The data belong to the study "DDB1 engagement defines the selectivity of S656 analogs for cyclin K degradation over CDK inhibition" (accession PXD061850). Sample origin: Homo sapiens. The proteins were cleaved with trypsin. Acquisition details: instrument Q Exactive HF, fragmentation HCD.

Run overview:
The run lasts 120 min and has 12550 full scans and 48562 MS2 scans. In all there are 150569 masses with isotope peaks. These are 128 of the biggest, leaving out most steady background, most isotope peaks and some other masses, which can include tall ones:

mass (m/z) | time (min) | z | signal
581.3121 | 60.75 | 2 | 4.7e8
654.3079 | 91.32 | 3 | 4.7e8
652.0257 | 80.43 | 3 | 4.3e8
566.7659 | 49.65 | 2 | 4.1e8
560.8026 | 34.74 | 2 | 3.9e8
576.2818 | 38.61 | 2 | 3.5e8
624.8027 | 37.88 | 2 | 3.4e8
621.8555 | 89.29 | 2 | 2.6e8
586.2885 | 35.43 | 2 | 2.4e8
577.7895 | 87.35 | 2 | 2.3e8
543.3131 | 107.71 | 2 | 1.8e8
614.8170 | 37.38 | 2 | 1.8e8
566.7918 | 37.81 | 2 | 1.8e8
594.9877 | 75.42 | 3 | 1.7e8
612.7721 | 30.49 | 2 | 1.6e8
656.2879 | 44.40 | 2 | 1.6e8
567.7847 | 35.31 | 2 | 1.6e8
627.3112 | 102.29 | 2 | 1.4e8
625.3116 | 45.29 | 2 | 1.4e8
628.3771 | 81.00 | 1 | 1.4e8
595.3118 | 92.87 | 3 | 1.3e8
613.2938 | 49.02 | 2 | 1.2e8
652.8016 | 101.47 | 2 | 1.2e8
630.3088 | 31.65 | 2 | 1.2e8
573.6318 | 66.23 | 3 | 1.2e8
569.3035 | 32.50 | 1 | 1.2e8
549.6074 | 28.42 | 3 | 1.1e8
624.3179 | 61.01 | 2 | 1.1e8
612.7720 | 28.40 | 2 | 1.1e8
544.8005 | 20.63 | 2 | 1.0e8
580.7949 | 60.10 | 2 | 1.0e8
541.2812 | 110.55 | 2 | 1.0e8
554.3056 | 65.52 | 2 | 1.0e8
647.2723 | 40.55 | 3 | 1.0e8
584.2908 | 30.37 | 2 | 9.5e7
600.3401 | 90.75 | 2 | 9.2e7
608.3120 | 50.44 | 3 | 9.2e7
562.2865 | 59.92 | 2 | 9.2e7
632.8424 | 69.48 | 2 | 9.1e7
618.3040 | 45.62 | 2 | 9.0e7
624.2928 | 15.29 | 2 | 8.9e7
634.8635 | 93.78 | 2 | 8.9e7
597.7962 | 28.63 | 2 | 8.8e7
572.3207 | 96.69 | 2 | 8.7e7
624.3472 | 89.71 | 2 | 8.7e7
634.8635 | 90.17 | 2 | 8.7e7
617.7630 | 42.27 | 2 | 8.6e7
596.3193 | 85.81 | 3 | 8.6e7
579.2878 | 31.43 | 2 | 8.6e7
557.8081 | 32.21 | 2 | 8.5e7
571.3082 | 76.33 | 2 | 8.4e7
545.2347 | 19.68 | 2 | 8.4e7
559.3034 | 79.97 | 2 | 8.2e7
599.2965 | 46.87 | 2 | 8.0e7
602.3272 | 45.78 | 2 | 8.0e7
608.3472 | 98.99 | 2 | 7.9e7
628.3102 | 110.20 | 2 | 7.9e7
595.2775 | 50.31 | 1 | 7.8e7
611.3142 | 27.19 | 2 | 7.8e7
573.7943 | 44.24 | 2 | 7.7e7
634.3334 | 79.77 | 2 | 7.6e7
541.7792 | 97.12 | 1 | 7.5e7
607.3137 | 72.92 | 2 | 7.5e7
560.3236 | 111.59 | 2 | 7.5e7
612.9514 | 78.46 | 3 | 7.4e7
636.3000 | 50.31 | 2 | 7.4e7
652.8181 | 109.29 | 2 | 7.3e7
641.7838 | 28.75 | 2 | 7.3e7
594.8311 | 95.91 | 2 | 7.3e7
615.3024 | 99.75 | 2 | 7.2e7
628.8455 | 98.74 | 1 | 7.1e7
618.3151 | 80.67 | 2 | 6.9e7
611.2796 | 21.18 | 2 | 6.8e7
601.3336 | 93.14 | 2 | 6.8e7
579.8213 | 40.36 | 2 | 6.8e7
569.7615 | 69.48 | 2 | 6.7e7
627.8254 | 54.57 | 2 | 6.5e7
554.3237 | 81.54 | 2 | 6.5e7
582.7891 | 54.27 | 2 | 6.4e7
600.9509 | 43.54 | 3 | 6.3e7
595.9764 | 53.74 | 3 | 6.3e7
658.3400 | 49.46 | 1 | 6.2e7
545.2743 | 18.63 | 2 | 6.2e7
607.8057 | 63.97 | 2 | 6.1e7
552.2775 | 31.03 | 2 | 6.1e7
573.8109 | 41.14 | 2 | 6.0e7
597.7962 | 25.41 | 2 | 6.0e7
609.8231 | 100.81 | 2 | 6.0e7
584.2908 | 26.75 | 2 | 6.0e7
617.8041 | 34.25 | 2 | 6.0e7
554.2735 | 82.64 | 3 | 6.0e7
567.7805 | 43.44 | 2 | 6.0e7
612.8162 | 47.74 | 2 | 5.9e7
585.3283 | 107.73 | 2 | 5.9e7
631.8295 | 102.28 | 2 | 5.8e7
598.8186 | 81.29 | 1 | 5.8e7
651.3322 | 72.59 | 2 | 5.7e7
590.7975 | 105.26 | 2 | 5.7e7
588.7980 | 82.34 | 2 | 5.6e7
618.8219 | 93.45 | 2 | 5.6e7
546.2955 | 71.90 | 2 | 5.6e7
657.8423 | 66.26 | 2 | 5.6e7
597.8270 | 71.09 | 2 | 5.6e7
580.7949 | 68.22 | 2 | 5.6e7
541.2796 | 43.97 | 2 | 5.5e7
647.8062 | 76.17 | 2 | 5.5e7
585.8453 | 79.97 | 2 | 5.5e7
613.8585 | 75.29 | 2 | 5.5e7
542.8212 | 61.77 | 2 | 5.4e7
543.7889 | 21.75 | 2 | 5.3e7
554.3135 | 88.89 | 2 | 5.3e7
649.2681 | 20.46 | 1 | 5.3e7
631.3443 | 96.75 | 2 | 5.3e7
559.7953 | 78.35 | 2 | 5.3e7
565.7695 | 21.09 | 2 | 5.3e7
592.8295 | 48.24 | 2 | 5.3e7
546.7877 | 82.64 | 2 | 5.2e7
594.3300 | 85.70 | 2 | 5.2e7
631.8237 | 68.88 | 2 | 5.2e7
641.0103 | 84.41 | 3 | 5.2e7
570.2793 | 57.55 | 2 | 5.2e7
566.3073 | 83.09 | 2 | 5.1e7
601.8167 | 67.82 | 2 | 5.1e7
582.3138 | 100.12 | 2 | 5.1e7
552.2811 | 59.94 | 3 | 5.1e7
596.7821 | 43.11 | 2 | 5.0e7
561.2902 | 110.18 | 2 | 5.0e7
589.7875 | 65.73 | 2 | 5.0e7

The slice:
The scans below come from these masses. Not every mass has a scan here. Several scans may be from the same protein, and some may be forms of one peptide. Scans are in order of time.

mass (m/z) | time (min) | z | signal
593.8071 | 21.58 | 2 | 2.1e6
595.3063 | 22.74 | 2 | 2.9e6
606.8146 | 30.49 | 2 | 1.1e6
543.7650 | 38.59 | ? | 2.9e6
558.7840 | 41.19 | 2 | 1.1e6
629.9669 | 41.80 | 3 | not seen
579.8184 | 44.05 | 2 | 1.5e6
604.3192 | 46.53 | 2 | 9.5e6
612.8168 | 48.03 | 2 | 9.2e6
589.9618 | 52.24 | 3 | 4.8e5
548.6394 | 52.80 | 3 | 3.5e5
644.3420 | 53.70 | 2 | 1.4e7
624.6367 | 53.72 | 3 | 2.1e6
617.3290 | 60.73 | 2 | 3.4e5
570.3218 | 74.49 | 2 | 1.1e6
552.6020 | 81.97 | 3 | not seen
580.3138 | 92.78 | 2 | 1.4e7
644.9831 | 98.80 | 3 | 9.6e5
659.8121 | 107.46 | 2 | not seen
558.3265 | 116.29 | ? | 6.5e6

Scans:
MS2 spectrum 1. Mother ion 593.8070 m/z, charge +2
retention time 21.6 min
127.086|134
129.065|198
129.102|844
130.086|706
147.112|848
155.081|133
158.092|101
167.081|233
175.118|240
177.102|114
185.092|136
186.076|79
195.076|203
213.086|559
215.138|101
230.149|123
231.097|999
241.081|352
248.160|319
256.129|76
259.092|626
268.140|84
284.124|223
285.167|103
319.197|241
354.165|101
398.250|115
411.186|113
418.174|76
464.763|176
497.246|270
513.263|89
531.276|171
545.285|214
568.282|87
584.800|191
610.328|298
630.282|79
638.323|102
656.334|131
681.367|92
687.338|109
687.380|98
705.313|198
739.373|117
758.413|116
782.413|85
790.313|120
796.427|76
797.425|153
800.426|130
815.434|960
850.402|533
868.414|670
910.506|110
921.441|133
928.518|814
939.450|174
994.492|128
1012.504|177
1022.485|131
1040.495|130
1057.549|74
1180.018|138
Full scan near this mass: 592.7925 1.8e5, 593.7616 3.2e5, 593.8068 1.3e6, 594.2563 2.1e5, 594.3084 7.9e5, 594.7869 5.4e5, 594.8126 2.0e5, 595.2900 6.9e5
Sequence: EELGARPDATK
How sure: almost certain
Protein: Integrin alpha-L (ITGAL, P20701)
Fragment assignments: [(129.065, "int(GA)"), (129.102, "y1-H2O"), (130.086, "y1-NH3"), (147.112, "y1"), (185.092, "int(PD-CO)"), (213.086, "int(PD)"), (230.149, "y2-H2O"), (231.097, "a2"), (241.081, "b2-H2O"), (248.160, "y2"), (259.092, "b2"), (284.124, "int(PDA)"), (285.167, "int(GAR)"), (319.197, "y3"), (354.165, "b3-H2O"), (398.250, "int(LGAR)"), (411.186, "b4-H2O"), (464.763, "y9^2"), (513.263, "y5-H2O"), (531.276, "y5"), (584.800, "precursor-H2O^2"), (638.323, "b6-H2O"), (656.334, "b6"), (687.380, "y6"), (758.413, "y7"), (797.425, "y8-H2O"), (815.434, "y8"), (850.402, "b8-H2O"), (868.414, "b8"), (910.506, "y9-H2O"), (921.441, "b9-H2O"), (928.518, "y9"), (939.450, "b9"), (1012.504, "a10"), (1022.485, "b10-H2O"), (1040.495, "b10")]

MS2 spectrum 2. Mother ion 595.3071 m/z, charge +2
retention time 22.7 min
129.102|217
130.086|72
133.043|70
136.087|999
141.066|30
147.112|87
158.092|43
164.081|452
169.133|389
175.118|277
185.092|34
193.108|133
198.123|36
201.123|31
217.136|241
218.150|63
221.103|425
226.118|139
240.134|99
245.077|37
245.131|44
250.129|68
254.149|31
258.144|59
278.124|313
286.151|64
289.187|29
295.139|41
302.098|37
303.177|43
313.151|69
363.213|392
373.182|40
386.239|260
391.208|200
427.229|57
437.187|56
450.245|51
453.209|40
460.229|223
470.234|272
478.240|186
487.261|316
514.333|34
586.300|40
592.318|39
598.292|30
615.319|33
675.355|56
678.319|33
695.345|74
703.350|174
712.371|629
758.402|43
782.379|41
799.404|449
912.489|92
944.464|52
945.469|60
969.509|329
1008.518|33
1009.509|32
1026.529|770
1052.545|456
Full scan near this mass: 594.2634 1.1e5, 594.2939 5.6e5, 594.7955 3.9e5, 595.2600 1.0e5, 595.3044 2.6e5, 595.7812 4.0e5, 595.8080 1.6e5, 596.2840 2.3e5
Sequence: (+26.02)-HGGLSPQPSQR
How sure: highly likely
Protein: Integrin alpha-L (ITGAL, P20701)
Fragment assignments: [(136.087, "a1"), (158.092, "y1-NH3"), (164.081, "b1"), (175.118, "y1"), (185.092, "int(SP)"), (193.108, "a2"), (198.123, "int(PQ-CO)"), (201.123, "int(LS)"), (221.103, "b2"), (226.118, "int(PQ)"), (240.134, "int(GLS-H2O)"), (250.129, "a3"), (258.144, "int(GLS)"), (278.124, "b3"), (286.151, "y2-NH3"), (295.139, "int(SPQ-H2O)"), (303.177, "y2"), (313.151, "int(SPQ)"), (363.213, "a4"), (373.182, "y3-NH3"), (391.208, "b4"), (450.245, "a5"), (460.229, "b5-H2O"), (470.234, "y4-NH3"), (478.240, "b5"), (487.261, "y4"), (586.300, "precursor-H2O^2"), (598.292, "y5-NH3"), (615.319, "y5"), (675.355, "a7"), (695.345, "y6-NH3"), (703.350, "b7"), (712.371, "y6"), (799.404, "y7"), (912.489, "y8"), (969.509, "y9"), (1008.518, "y10-H2O"), (1009.509, "y10-NH3"), (1026.529, "y10")]

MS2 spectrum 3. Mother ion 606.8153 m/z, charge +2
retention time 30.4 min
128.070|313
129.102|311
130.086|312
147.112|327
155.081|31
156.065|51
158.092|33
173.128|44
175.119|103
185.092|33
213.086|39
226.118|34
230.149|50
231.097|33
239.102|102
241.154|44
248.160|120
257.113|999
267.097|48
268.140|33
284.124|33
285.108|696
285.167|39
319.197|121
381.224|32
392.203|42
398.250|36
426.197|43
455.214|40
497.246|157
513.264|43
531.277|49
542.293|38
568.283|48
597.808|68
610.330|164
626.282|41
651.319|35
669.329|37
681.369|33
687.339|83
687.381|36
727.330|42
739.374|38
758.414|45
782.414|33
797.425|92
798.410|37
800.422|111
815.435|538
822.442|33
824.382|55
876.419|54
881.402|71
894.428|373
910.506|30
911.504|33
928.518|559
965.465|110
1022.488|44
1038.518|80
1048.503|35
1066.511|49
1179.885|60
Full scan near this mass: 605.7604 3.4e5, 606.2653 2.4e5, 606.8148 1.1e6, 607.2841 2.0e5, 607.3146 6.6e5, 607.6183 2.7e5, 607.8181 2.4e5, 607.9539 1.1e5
Compared with scan 1, the neutral mass is about 26.02 Da heavier. Shared peaks include scan 1's y1, y2, y3, y5, y6, y7, y8 and y9. Shifted by that mass: scan 1's b2 to 285.108, b8 to 894.428, b9 to 965.465, b10 to 1066.511.
Sequence: (+26.02)-EELGARPDATK
How sure: highly likely
Protein: Integrin alpha-L (ITGAL, P20701)
Fragment assignments: [(128.070, "a1"), (129.102, "y1-H2O"), (130.086, "y1-NH3"), (147.112, "y1"), (156.065, "b1"), (185.092, "int(PD-CO)"), (213.086, "int(PD)"), (230.149, "y2-H2O"), (248.160, "y2"), (257.113, "a2"), (267.097, "b2-H2O"), (284.124, "int(PDA)"), (285.108, "b2"), (285.167, "int(GAR)"), (319.197, "y3"), (398.250, "int(LGAR)"), (455.214, "b4"), (513.264, "y5-H2O"), (531.277, "y5"), (597.808, "precursor-H2O^2"), (687.381, "y6"), (758.414, "y7"), (797.425, "y8-H2O"), (798.410, "y8-NH3"), (815.435, "y8"), (876.419, "b8-H2O"), (894.428, "b8"), (910.506, "y9-H2O"), (911.504, "y9-H2O 13C"), (928.518, "y9"), (965.465, "b9"), (1038.518, "a10"), (1048.503, "b10-H2O"), (1066.511, "b10")]

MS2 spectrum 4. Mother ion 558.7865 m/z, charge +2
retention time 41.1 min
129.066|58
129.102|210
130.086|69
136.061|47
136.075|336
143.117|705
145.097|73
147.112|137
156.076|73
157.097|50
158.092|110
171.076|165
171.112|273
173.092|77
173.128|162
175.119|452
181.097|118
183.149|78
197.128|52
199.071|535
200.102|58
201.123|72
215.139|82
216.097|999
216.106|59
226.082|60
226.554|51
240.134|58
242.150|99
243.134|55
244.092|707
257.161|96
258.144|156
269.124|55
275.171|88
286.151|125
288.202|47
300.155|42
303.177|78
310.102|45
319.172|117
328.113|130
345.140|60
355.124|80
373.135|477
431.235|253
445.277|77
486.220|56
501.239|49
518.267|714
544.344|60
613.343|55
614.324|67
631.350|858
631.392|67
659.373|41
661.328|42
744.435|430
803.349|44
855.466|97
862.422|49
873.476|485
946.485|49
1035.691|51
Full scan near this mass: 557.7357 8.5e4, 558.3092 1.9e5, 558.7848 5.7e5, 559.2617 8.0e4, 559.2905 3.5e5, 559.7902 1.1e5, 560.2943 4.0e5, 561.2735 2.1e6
Sequence: (+57.02)-GEEILSGAQR
How sure: more likely than not
Also possible: GE(+57.02)EILSGAQR [less likely]
Positional isomers that this scan does not fully resolve.
Protein: Aspartate--tRNA ligase, cytoplasmic (DARS1, P14868), if the peptide is right
Fragment assignments (best match): [(129.066, "int(GA)"), (158.092, "y1-NH3"), (173.128, "int(LS-CO)"), (175.119, "y1"), (200.102, "int(AQ)"), (201.123, "int(LS)"), (215.139, "int(EI-CO)"), (216.097, "a2"), (226.082, "b2-H2O"), (240.134, "int(LSG-H2O)"), (243.134, "int(EI)"), (244.092, "b2"), (258.144, "int(LSG)"), (286.151, "y2-NH3"), (303.177, "y2"), (345.140, "a3"), (355.124, "b3-H2O"), (373.135, "b3"), (431.235, "y4"), (486.220, "b4"), (501.239, "y5-NH3"), (518.267, "y5"), (613.343, "y6-H2O"), (614.324, "y6-NH3"), (631.350, "y6"), (744.435, "y7"), (855.466, "y8-H2O"), (873.476, "y8")]

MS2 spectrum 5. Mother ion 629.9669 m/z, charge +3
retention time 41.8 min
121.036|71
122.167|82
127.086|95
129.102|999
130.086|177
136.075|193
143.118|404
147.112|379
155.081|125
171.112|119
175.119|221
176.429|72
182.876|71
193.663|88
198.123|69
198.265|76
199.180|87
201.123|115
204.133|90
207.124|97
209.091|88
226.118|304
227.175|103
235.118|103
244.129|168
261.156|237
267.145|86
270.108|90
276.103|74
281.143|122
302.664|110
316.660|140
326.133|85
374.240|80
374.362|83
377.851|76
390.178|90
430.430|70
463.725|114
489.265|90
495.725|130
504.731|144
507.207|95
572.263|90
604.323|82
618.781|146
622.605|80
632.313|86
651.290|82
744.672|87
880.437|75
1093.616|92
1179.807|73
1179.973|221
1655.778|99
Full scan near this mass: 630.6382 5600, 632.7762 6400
Sequence: (+26.02)-AGDKPHM(+15.99)QTYEVDLNK
How sure: highly likely
Protein: Succinate dehydrogenase [ubiquinone] iron-sulfur subunit, mitochondrial (SDHB, P21912)
Fragment assignments: [(127.086, "a2"), (129.102, "y1-H2O"), (130.086, "y1-NH3"), (136.075, "imm Y"), (147.112, "y1"), (155.081, "b2"), (244.129, "y2-NH3"), (261.156, "y2"), (270.108, "b3"), (316.660, "b6^2"), (374.240, "y3"), (390.178, "b7^2"), (489.265, "y4"), (495.725, "b9-H2O^2"), (504.731, "b9^2"), (507.207, "int(YEVD)"), (604.323, "a6"), (632.313, "b6"), (880.437, "y7")]

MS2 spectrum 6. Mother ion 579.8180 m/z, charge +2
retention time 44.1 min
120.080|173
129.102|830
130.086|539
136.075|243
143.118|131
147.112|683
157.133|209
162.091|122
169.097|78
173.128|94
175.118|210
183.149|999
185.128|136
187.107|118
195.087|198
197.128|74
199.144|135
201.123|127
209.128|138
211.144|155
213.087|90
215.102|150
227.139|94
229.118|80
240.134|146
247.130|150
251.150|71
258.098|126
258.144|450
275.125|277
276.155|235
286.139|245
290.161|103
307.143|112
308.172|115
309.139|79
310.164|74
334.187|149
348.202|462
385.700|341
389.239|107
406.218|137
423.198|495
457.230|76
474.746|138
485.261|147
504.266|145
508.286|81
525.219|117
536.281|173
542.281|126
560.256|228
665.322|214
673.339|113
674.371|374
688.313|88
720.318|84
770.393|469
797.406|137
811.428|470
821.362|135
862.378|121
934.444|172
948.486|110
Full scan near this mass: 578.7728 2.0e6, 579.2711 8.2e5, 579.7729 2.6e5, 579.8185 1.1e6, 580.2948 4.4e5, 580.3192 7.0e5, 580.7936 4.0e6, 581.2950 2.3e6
Sequence: (+26.02)-ALHHGIDLEK
How sure: highly likely
Protein: Aspartate--tRNA ligase, cytoplasmic (DARS1, P14868)
Fragment assignments: [(129.102, "y1-H2O"), (130.086, "y1-NH3"), (147.112, "y1"), (183.149, "a2"), (195.087, "int(HG)"), (201.123, "int(ID-CO)"), (211.144, "b2"), (229.118, "int(ID)"), (247.130, "int(HH-CO)"), (251.150, "int(LH)"), (258.144, "y2-H2O"), (275.125, "int(HH)"), (276.155, "y2"), (286.139, "int(GID)"), (308.172, "int(HGI)"), (348.202, "b3"), (385.700, "b7^2"), (389.239, "y3"), (406.218, "y7^2"), (423.198, "int(HGID)"), (474.746, "y8^2"), (485.261, "b4"), (504.266, "y4"), (542.281, "b5"), (674.371, "y6"), (770.393, "b7"), (811.428, "y7"), (948.486, "y8")]

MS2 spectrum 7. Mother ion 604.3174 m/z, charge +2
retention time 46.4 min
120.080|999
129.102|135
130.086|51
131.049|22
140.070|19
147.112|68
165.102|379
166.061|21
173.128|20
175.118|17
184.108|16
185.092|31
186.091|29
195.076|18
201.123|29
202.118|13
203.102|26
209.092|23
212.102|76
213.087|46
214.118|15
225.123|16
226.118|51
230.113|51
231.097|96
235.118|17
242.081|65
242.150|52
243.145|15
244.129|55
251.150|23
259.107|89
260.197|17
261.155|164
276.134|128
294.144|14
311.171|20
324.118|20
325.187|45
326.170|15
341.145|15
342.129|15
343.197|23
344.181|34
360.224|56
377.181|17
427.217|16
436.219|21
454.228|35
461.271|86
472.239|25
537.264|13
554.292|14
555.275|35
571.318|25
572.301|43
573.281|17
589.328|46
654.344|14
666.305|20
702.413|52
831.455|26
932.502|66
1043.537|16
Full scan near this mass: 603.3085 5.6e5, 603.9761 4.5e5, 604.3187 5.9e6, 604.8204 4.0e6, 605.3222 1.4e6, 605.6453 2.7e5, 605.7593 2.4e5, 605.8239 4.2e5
Sequence: FQTEIQTVNK
How sure: almost certain
Protein: Aspartate--tRNA ligase, cytoplasmic (DARS1, P14868)
Fragment assignments: [(120.080, "imm F"), (129.102, "y1-H2O"), (130.086, "y1-NH3"), (147.112, "y1"), (173.128, "int(TV-CO)"), (201.123, "int(TV)"), (202.118, "int(QT-CO)"), (203.102, "int(TE-CO)"), (212.102, "int(QT-H2O)"), (213.087, "int(TE-H2O)"), (214.118, "int(VN)"), (230.113, "int(QT)"), (231.097, "int(TE)"), (242.150, "int(IQ)"), (243.145, "y2-H2O"), (244.129, "y2-NH3"), (259.107, "b2-NH3"), (261.155, "y2"), (276.134, "b2"), (326.170, "int(TEI-H2O)"), (343.197, "y3-NH3"), (344.181, "int(TEI)"), (360.224, "y3"), (377.181, "b3"), (461.271, "y4"), (472.239, "int(QTEI)"), (571.318, "y5-H2O"), (572.301, "y5-NH3"), (589.328, "y5"), (702.413, "y6"), (831.455, "y7"), (932.502, "y8"), (1043.537, "y9-NH3")]

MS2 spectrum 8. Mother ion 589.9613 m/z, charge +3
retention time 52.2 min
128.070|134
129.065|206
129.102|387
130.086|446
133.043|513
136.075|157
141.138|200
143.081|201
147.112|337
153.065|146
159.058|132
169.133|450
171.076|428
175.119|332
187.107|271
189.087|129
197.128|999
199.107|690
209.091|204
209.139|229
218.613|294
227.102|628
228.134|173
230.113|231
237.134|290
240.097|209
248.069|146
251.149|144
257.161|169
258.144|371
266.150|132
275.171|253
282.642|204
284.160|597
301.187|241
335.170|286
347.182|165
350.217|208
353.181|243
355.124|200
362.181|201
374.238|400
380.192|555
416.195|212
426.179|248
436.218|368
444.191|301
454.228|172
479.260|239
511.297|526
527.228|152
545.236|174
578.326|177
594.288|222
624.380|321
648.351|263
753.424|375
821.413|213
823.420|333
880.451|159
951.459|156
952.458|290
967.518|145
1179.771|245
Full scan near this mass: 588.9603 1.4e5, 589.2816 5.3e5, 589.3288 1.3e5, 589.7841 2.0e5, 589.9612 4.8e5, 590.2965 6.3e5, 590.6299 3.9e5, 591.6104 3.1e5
Sequence: (+26.02)-IGSC(+57.02)TQQDVELHVQK
How sure: highly likely
Protein: Aspartate--tRNA ligase, cytoplasmic (DARS1, P14868)
Fragment assignments: [(129.102, "y1-H2O"), (130.086, "y1-NH3"), (133.043, "imm C(cam)"), (147.112, "y1"), (169.133, "a2"), (197.128, "b2"), (257.161, "y2-H2O"), (258.144, "y2-NH3"), (266.150, "b3-H2O"), (275.171, "y2"), (284.160, "b3"), (350.217, "int(LHV)"), (362.181, "int(ELH-H2O)"), (374.238, "y3"), (380.192, "int(ELH)"), (416.195, "a4"), (426.179, "b4-H2O"), (444.191, "b4"), (479.260, "int(VELH)"), (511.297, "y4"), (527.228, "b5-H2O"), (545.236, "b5"), (624.380, "y5"), (753.424, "y6"), (967.518, "y8")]

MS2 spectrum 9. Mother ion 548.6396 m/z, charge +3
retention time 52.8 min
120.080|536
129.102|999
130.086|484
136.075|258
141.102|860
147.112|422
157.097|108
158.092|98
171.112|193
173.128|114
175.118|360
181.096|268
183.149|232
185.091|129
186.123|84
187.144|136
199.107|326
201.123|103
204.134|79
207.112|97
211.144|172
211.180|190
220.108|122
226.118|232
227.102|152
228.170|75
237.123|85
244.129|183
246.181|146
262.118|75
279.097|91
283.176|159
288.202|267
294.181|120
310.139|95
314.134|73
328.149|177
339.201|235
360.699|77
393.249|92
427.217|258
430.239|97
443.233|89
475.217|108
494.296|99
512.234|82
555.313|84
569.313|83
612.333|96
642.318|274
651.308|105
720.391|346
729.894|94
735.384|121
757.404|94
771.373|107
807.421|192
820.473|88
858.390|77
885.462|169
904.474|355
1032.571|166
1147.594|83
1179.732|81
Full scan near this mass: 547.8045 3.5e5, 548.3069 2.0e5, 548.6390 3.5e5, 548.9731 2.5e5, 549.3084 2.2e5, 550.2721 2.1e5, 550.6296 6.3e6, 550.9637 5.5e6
Sequence: (+57.02)-KPTLDKPSPETFVK
How sure: more likely than not
Also possible: K(+57.02)PTLDKPSPETFVK [less likely]
Positional isomers that this scan does not fully resolve.
Protein: Very-long-chain 3-oxoacyl-CoA reductase (HSD17B12, Q53GQ0)
Fragment assignments (best match): [(120.080, "imm F"), (129.102, "y1-H2O"), (130.086, "y1-NH3"), (147.112, "y1"), (186.123, "b1"), (228.170, "y2-H2O"), (246.181, "y2"), (283.176, "b2"), (310.139, "int(PET-H2O)"), (314.134, "int(SPE)"), (328.149, "int(PET)"), (360.699, "y6^2"), (393.249, "y3"), (427.217, "int(PTLD)"), (475.217, "int(PETF)"), (494.296, "y4"), (512.234, "int(PSPET)"), (555.313, "int(PTLDK)"), (612.333, "b5"), (720.391, "y6"), (729.894, "y13^2"), (807.421, "y7"), (904.474, "y8"), (1032.571, "y9"), (1147.594, "y10")]

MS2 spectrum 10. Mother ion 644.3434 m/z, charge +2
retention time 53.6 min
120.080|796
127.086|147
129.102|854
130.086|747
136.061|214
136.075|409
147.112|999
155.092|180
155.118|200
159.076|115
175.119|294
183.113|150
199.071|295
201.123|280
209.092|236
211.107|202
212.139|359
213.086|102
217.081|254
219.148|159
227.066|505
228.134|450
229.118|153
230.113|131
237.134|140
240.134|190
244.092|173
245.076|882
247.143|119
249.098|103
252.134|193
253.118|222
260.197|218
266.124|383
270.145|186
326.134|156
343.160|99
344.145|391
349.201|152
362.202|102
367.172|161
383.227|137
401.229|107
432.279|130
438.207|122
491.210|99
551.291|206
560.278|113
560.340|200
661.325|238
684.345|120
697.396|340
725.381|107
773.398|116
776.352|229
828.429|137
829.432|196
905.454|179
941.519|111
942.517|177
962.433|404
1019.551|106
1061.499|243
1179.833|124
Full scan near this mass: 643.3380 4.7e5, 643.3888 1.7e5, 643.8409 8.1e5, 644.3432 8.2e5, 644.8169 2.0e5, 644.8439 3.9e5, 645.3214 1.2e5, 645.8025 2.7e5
Sequence: EDVFVHQTAIK via the M+1 peak
How sure: highly likely
Protein: Y-box-binding protein 1 (YBX1, P67809) (or a close relative)
Fragment assignments: [(120.080, "imm F"), (129.102, "y1-H2O"), (130.086, "y1-NH3"), (147.112, "y1"), (217.081, "a2"), (227.066, "b2-H2O"), (245.076, "b2"), (260.197, "y2"), (326.134, "b3-H2O"), (344.145, "b3"), (349.201, "y6^2"), (367.172, "int(HQT)"), (432.279, "y4"), (438.207, "int(HQTA)"), (491.210, "b4"), (560.340, "y5"), (697.396, "y6")]

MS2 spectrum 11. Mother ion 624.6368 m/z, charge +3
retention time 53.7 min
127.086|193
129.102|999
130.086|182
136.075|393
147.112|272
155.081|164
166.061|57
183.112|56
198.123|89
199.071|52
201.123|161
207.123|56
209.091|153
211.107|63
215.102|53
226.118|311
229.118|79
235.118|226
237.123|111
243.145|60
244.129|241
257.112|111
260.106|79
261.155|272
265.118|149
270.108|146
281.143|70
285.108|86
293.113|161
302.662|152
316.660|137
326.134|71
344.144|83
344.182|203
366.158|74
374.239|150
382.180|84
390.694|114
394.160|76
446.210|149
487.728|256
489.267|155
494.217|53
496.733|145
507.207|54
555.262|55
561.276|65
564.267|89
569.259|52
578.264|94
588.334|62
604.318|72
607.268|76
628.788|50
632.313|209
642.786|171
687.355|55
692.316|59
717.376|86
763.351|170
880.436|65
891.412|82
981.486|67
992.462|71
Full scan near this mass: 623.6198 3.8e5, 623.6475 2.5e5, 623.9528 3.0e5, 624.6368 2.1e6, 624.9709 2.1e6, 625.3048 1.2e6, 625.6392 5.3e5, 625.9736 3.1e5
Against scan 5, this peptide measures about 15.99 Da lighter. Shared peaks include scan 5's b3, b6, b6^2, y1, y2, y3, y4 and y7. Moved by the same mass, divided by the ion's charge: scan 5's b7^2 to 382.180, b9^2 to 496.733.
Sequence: (+26.02)-AGDKPHMQTYEVDLNK
How sure: highly likely
Protein: Succinate dehydrogenase [ubiquinone] iron-sulfur subunit, mitochondrial (SDHB, P21912)
Fragment assignments: [(127.086, "a2"), (129.102, "y1-H2O"), (130.086, "y1-NH3"), (136.075, "imm Y"), (147.112, "y1"), (155.081, "b2"), (201.123, "int(EV-CO)"), (207.123, "int(PH-CO)"), (211.107, "int(EV-H2O)"), (215.102, "int(VD)"), (229.118, "int(EV)"), (235.118, "int(PH)"), (237.123, "int(TY-CO)"), (243.145, "y2-H2O"), (244.129, "y2-NH3"), (260.106, "int(MQ)"), (261.155, "y2"), (265.118, "int(TY)"), (270.108, "b3"), (293.113, "int(YE)"), (316.660, "b6^2"), (326.134, "int(EVD-H2O)"), (344.144, "int(EVD)"), (366.158, "int(PHM)"), (374.239, "y3"), (382.180, "b7^2"), (394.160, "int(TYE)"), (446.210, "b8^2"), (487.728, "b9-H2O^2"), (489.267, "y4"), (494.217, "int(PHMQ)"), (496.733, "b9^2"), (507.207, "int(YEVD)"), (569.259, "b10-H2O^2"), (578.264, "b10^2"), (588.334, "y5"), (604.318, "a6"), (632.313, "b6"), (642.786, "b11^2"), (692.316, "b12^2"), (717.376, "y6"), (763.351, "b7"), (880.436, "y7"), (891.412, "b8"), (981.486, "y8"), (992.462, "b9")]

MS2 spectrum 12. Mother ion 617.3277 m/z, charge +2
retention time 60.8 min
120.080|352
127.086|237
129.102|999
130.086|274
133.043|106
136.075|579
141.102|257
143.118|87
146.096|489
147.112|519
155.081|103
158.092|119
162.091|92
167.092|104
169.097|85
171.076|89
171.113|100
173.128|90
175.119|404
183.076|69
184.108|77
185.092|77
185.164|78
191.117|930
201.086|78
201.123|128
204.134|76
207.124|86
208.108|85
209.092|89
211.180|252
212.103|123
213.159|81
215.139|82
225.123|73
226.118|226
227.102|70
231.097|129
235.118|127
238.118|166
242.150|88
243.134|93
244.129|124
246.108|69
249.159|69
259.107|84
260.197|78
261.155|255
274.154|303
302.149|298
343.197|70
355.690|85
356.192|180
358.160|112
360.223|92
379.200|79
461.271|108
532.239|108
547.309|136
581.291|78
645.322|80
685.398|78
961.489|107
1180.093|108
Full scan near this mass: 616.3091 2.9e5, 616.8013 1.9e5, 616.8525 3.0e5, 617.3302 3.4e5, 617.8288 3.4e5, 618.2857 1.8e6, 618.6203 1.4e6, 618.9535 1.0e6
Relative to scan 7, the neutral mass is about 26.02 Da heavier. The peaks in common include scan 7's y1, y2, y3 and y4. Moved by the same mass: that scan's b2 to 302.149.
Sequence: (+26.02)-FQTEIQTVNK
How sure: highly likely
Protein: Aspartate--tRNA ligase, cytoplasmic (DARS1, P14868)
Fragment assignments: [(120.080, "imm F"), (129.102, "y1-H2O"), (130.086, "y1-NH3"), (146.096, "a1"), (147.112, "y1"), (244.129, "y2-NH3"), (261.155, "y2"), (274.154, "a2"), (302.149, "b2"), (343.197, "y3-NH3"), (360.223, "y3"), (461.271, "y4"), (532.239, "b4"), (645.322, "b5")]

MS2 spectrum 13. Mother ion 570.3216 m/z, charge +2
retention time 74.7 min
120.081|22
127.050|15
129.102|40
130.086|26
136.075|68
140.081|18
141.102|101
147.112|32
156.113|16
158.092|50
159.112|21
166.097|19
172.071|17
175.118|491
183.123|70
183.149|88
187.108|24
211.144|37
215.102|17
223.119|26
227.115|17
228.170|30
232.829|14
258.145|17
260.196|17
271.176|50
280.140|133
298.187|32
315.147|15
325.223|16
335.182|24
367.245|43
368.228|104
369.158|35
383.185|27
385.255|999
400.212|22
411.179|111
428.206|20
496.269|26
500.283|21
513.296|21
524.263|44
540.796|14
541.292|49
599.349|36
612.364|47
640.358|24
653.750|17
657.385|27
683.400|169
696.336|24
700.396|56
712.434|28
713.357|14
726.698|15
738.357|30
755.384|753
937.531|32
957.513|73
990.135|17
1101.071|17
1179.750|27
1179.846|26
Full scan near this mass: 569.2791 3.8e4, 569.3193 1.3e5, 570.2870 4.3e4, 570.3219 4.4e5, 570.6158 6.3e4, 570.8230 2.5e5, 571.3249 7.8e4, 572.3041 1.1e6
Sequence: (+26.02)-RGGMIVDPLR
How sure: highly likely
Protein: Proteasome inhibitor PI31 subunit (PSMF1, Q92530)
Fragment assignments: [(158.092, "y1-NH3"), (175.118, "y1"), (183.123, "b1"), (183.149, "int(PL-CO)"), (187.108, "int(VD-CO)"), (211.144, "int(PL)"), (215.102, "int(VD)"), (223.119, "b2-NH3"), (271.176, "y2-NH3"), (280.140, "b3-NH3"), (367.245, "y3-H2O"), (368.228, "y3-NH3"), (385.255, "y3"), (400.212, "a4"), (411.179, "b4-NH3"), (428.206, "b4"), (500.283, "y4"), (513.296, "a5"), (524.263, "b5-NH3"), (541.292, "b5"), (599.349, "y5"), (612.364, "a6"), (640.358, "b6"), (712.434, "y6"), (738.357, "b7-NH3"), (755.384, "b7"), (957.513, "y9")]

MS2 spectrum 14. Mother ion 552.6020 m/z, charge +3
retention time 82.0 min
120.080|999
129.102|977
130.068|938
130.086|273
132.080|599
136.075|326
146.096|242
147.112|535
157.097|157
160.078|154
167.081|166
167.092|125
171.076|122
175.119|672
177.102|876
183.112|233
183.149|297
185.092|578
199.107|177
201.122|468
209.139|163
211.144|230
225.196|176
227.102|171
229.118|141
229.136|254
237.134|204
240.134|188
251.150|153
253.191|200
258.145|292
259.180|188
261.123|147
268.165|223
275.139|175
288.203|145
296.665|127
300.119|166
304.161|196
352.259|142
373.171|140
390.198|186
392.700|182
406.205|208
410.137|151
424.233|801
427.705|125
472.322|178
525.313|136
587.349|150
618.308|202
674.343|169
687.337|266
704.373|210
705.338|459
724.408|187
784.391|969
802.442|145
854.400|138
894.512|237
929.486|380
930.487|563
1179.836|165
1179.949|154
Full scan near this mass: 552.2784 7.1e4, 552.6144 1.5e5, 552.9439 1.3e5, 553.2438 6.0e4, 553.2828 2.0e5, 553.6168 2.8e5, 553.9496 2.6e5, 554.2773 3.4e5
Sequence: (+26.02)-LFHVSEDPSDLNEK
How sure: about even
Protein: Glycogen debranching enzyme (AGL, P35573), if the peptide is right
Fragment assignments: [(120.080, "imm F"), (129.102, "y1-H2O"), (130.068, "y2-NH3^2"), (130.086, "y1-NH3"), (147.112, "y1"), (258.145, "y2-H2O"), (259.180, "a2"), (296.665, "b5-H2O^2"), (300.119, "int(DPS)"), (373.171, "y3-NH3"), (390.198, "y3"), (424.233, "b3"), (427.705, "b7^2"), (618.308, "y5"), (705.338, "y6"), (854.400, "b7")]

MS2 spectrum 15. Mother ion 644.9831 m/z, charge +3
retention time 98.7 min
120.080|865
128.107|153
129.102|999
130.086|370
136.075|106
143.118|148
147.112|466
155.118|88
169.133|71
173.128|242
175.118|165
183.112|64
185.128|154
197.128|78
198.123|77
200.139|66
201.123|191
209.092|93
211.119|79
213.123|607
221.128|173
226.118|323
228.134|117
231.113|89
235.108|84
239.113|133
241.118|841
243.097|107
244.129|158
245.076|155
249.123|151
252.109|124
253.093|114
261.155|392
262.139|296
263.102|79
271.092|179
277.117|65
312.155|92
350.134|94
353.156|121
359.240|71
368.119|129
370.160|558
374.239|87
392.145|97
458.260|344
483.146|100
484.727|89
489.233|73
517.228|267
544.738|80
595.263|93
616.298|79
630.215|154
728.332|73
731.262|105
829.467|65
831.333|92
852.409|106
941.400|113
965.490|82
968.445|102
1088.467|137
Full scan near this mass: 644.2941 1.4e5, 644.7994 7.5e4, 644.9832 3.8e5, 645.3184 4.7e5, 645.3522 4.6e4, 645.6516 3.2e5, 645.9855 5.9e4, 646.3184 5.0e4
Sequence: (+26.02)-VDEFVTHNLSFDEINK
How sure: highly likely
Protein: Alcohol dehydrogenase class-3 (ADH5, P11766)
Fragment assignments: [(120.080, "imm F"), (129.102, "y1-H2O"), (130.086, "y1-NH3"), (147.112, "y1"), (173.128, "int(VT-CO)"), (183.112, "int(VT-H2O)"), (200.139, "int(NL-CO)"), (201.123, "int(VT)"), (211.119, "int(TH-CO)"), (213.123, "a2"), (228.134, "int(NL)"), (235.108, "int(SF)"), (239.113, "int(TH)"), (241.118, "b2"), (244.129, "y2-NH3"), (245.076, "int(DE)"), (249.123, "int(EF-CO)"), (252.109, "int(HN)"), (261.155, "y2"), (263.102, "int(FD)"), (277.117, "int(EF)"), (350.134, "int(SFD)"), (353.156, "int(THN)"), (370.160, "b3"), (374.239, "y3"), (392.145, "int(DEF)"), (484.727, "b8^2"), (489.233, "a4"), (517.228, "b4"), (616.298, "b5"), (852.409, "y7"), (965.490, "y8"), (968.445, "b8")]

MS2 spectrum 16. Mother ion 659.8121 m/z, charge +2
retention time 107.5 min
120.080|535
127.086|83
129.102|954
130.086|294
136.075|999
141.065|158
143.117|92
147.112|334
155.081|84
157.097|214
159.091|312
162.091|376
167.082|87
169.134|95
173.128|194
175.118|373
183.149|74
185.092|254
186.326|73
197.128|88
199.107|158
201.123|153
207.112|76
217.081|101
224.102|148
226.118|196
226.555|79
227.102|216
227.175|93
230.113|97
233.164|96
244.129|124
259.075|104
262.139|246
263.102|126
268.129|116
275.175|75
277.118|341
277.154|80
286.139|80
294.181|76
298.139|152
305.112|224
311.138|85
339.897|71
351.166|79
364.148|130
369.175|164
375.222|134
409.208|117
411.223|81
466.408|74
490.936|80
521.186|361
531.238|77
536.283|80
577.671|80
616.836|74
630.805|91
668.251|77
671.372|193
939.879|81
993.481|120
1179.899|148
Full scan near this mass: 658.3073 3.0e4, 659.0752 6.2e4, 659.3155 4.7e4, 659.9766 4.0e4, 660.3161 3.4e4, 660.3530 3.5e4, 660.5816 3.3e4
Sequence: (+26.02)-YDTDFYILDK
How sure: highly likely
Protein: Aspartate--tRNA ligase, cytoplasmic (DARS1, P14868)
Fragment assignments: [(120.080, "imm F"), (129.102, "y1-H2O"), (130.086, "y1-NH3"), (136.075, "imm Y"), (147.112, "y1"), (162.091, "a1"), (244.129, "y2-H2O"), (262.139, "y2"), (277.118, "a2"), (305.112, "b2"), (364.148, "int(TDF)"), (375.222, "y3"), (521.186, "b4"), (668.251, "b5")]

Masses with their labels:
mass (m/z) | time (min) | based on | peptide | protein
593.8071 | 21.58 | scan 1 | EELGARPDATK | ITGAL
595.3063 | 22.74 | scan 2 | (+26.02)-HGGLSPQPSQR | ITGAL
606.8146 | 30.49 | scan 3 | (+26.02)-EELGARPDATK | ITGAL
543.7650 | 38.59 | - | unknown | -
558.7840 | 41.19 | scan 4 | (+57.02)-GEEILSGAQR (uncertain) | DARS1, if the peptide is right
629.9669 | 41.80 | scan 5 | (+26.02)-AGDKPHM(+15.99)QTYEVDLNK | SDHB
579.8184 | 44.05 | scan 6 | (+26.02)-ALHHGIDLEK | DARS1
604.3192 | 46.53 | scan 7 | FQTEIQTVNK | DARS1
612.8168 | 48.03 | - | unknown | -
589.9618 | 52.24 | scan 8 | (+26.02)-IGSC(+57.02)TQQDVELHVQK | DARS1
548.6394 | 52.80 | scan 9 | (+57.02)-KPTLDKPSPETFVK (site uncertain) | HSD17B12
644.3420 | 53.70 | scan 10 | EDVFVHQTAIK via the M+1 peak | YBX1 (or a close relative)
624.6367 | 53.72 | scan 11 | (+26.02)-AGDKPHMQTYEVDLNK | SDHB
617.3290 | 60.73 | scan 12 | (+26.02)-FQTEIQTVNK | DARS1
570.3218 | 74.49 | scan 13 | (+26.02)-RGGMIVDPLR | PSMF1
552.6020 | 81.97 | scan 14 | (+26.02)-LFHVSEDPSDLNEK (only a guess) | AGL, if the peptide is right
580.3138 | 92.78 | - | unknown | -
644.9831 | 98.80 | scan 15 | (+26.02)-VDEFVTHNLSFDEINK | ADH5
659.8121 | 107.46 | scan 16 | (+26.02)-YDTDFYILDK | DARS1
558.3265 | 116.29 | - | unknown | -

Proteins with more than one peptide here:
- Scans 1, 2 and 3: 2 peptides of Integrin alpha-L (ITGAL, P20701). These scans cover residues 247-257 and 558-568 of its 1170 residues.
- Scans 6, 7, 8, 12 and 16: 4 peptides of Aspartate--tRNA ligase, cytoplasmic (DARS1, P14868). These scans cover residues 127-141, 321-330, 384-393 and 442-451 of its 501 residues. Scan 4 may belong here too.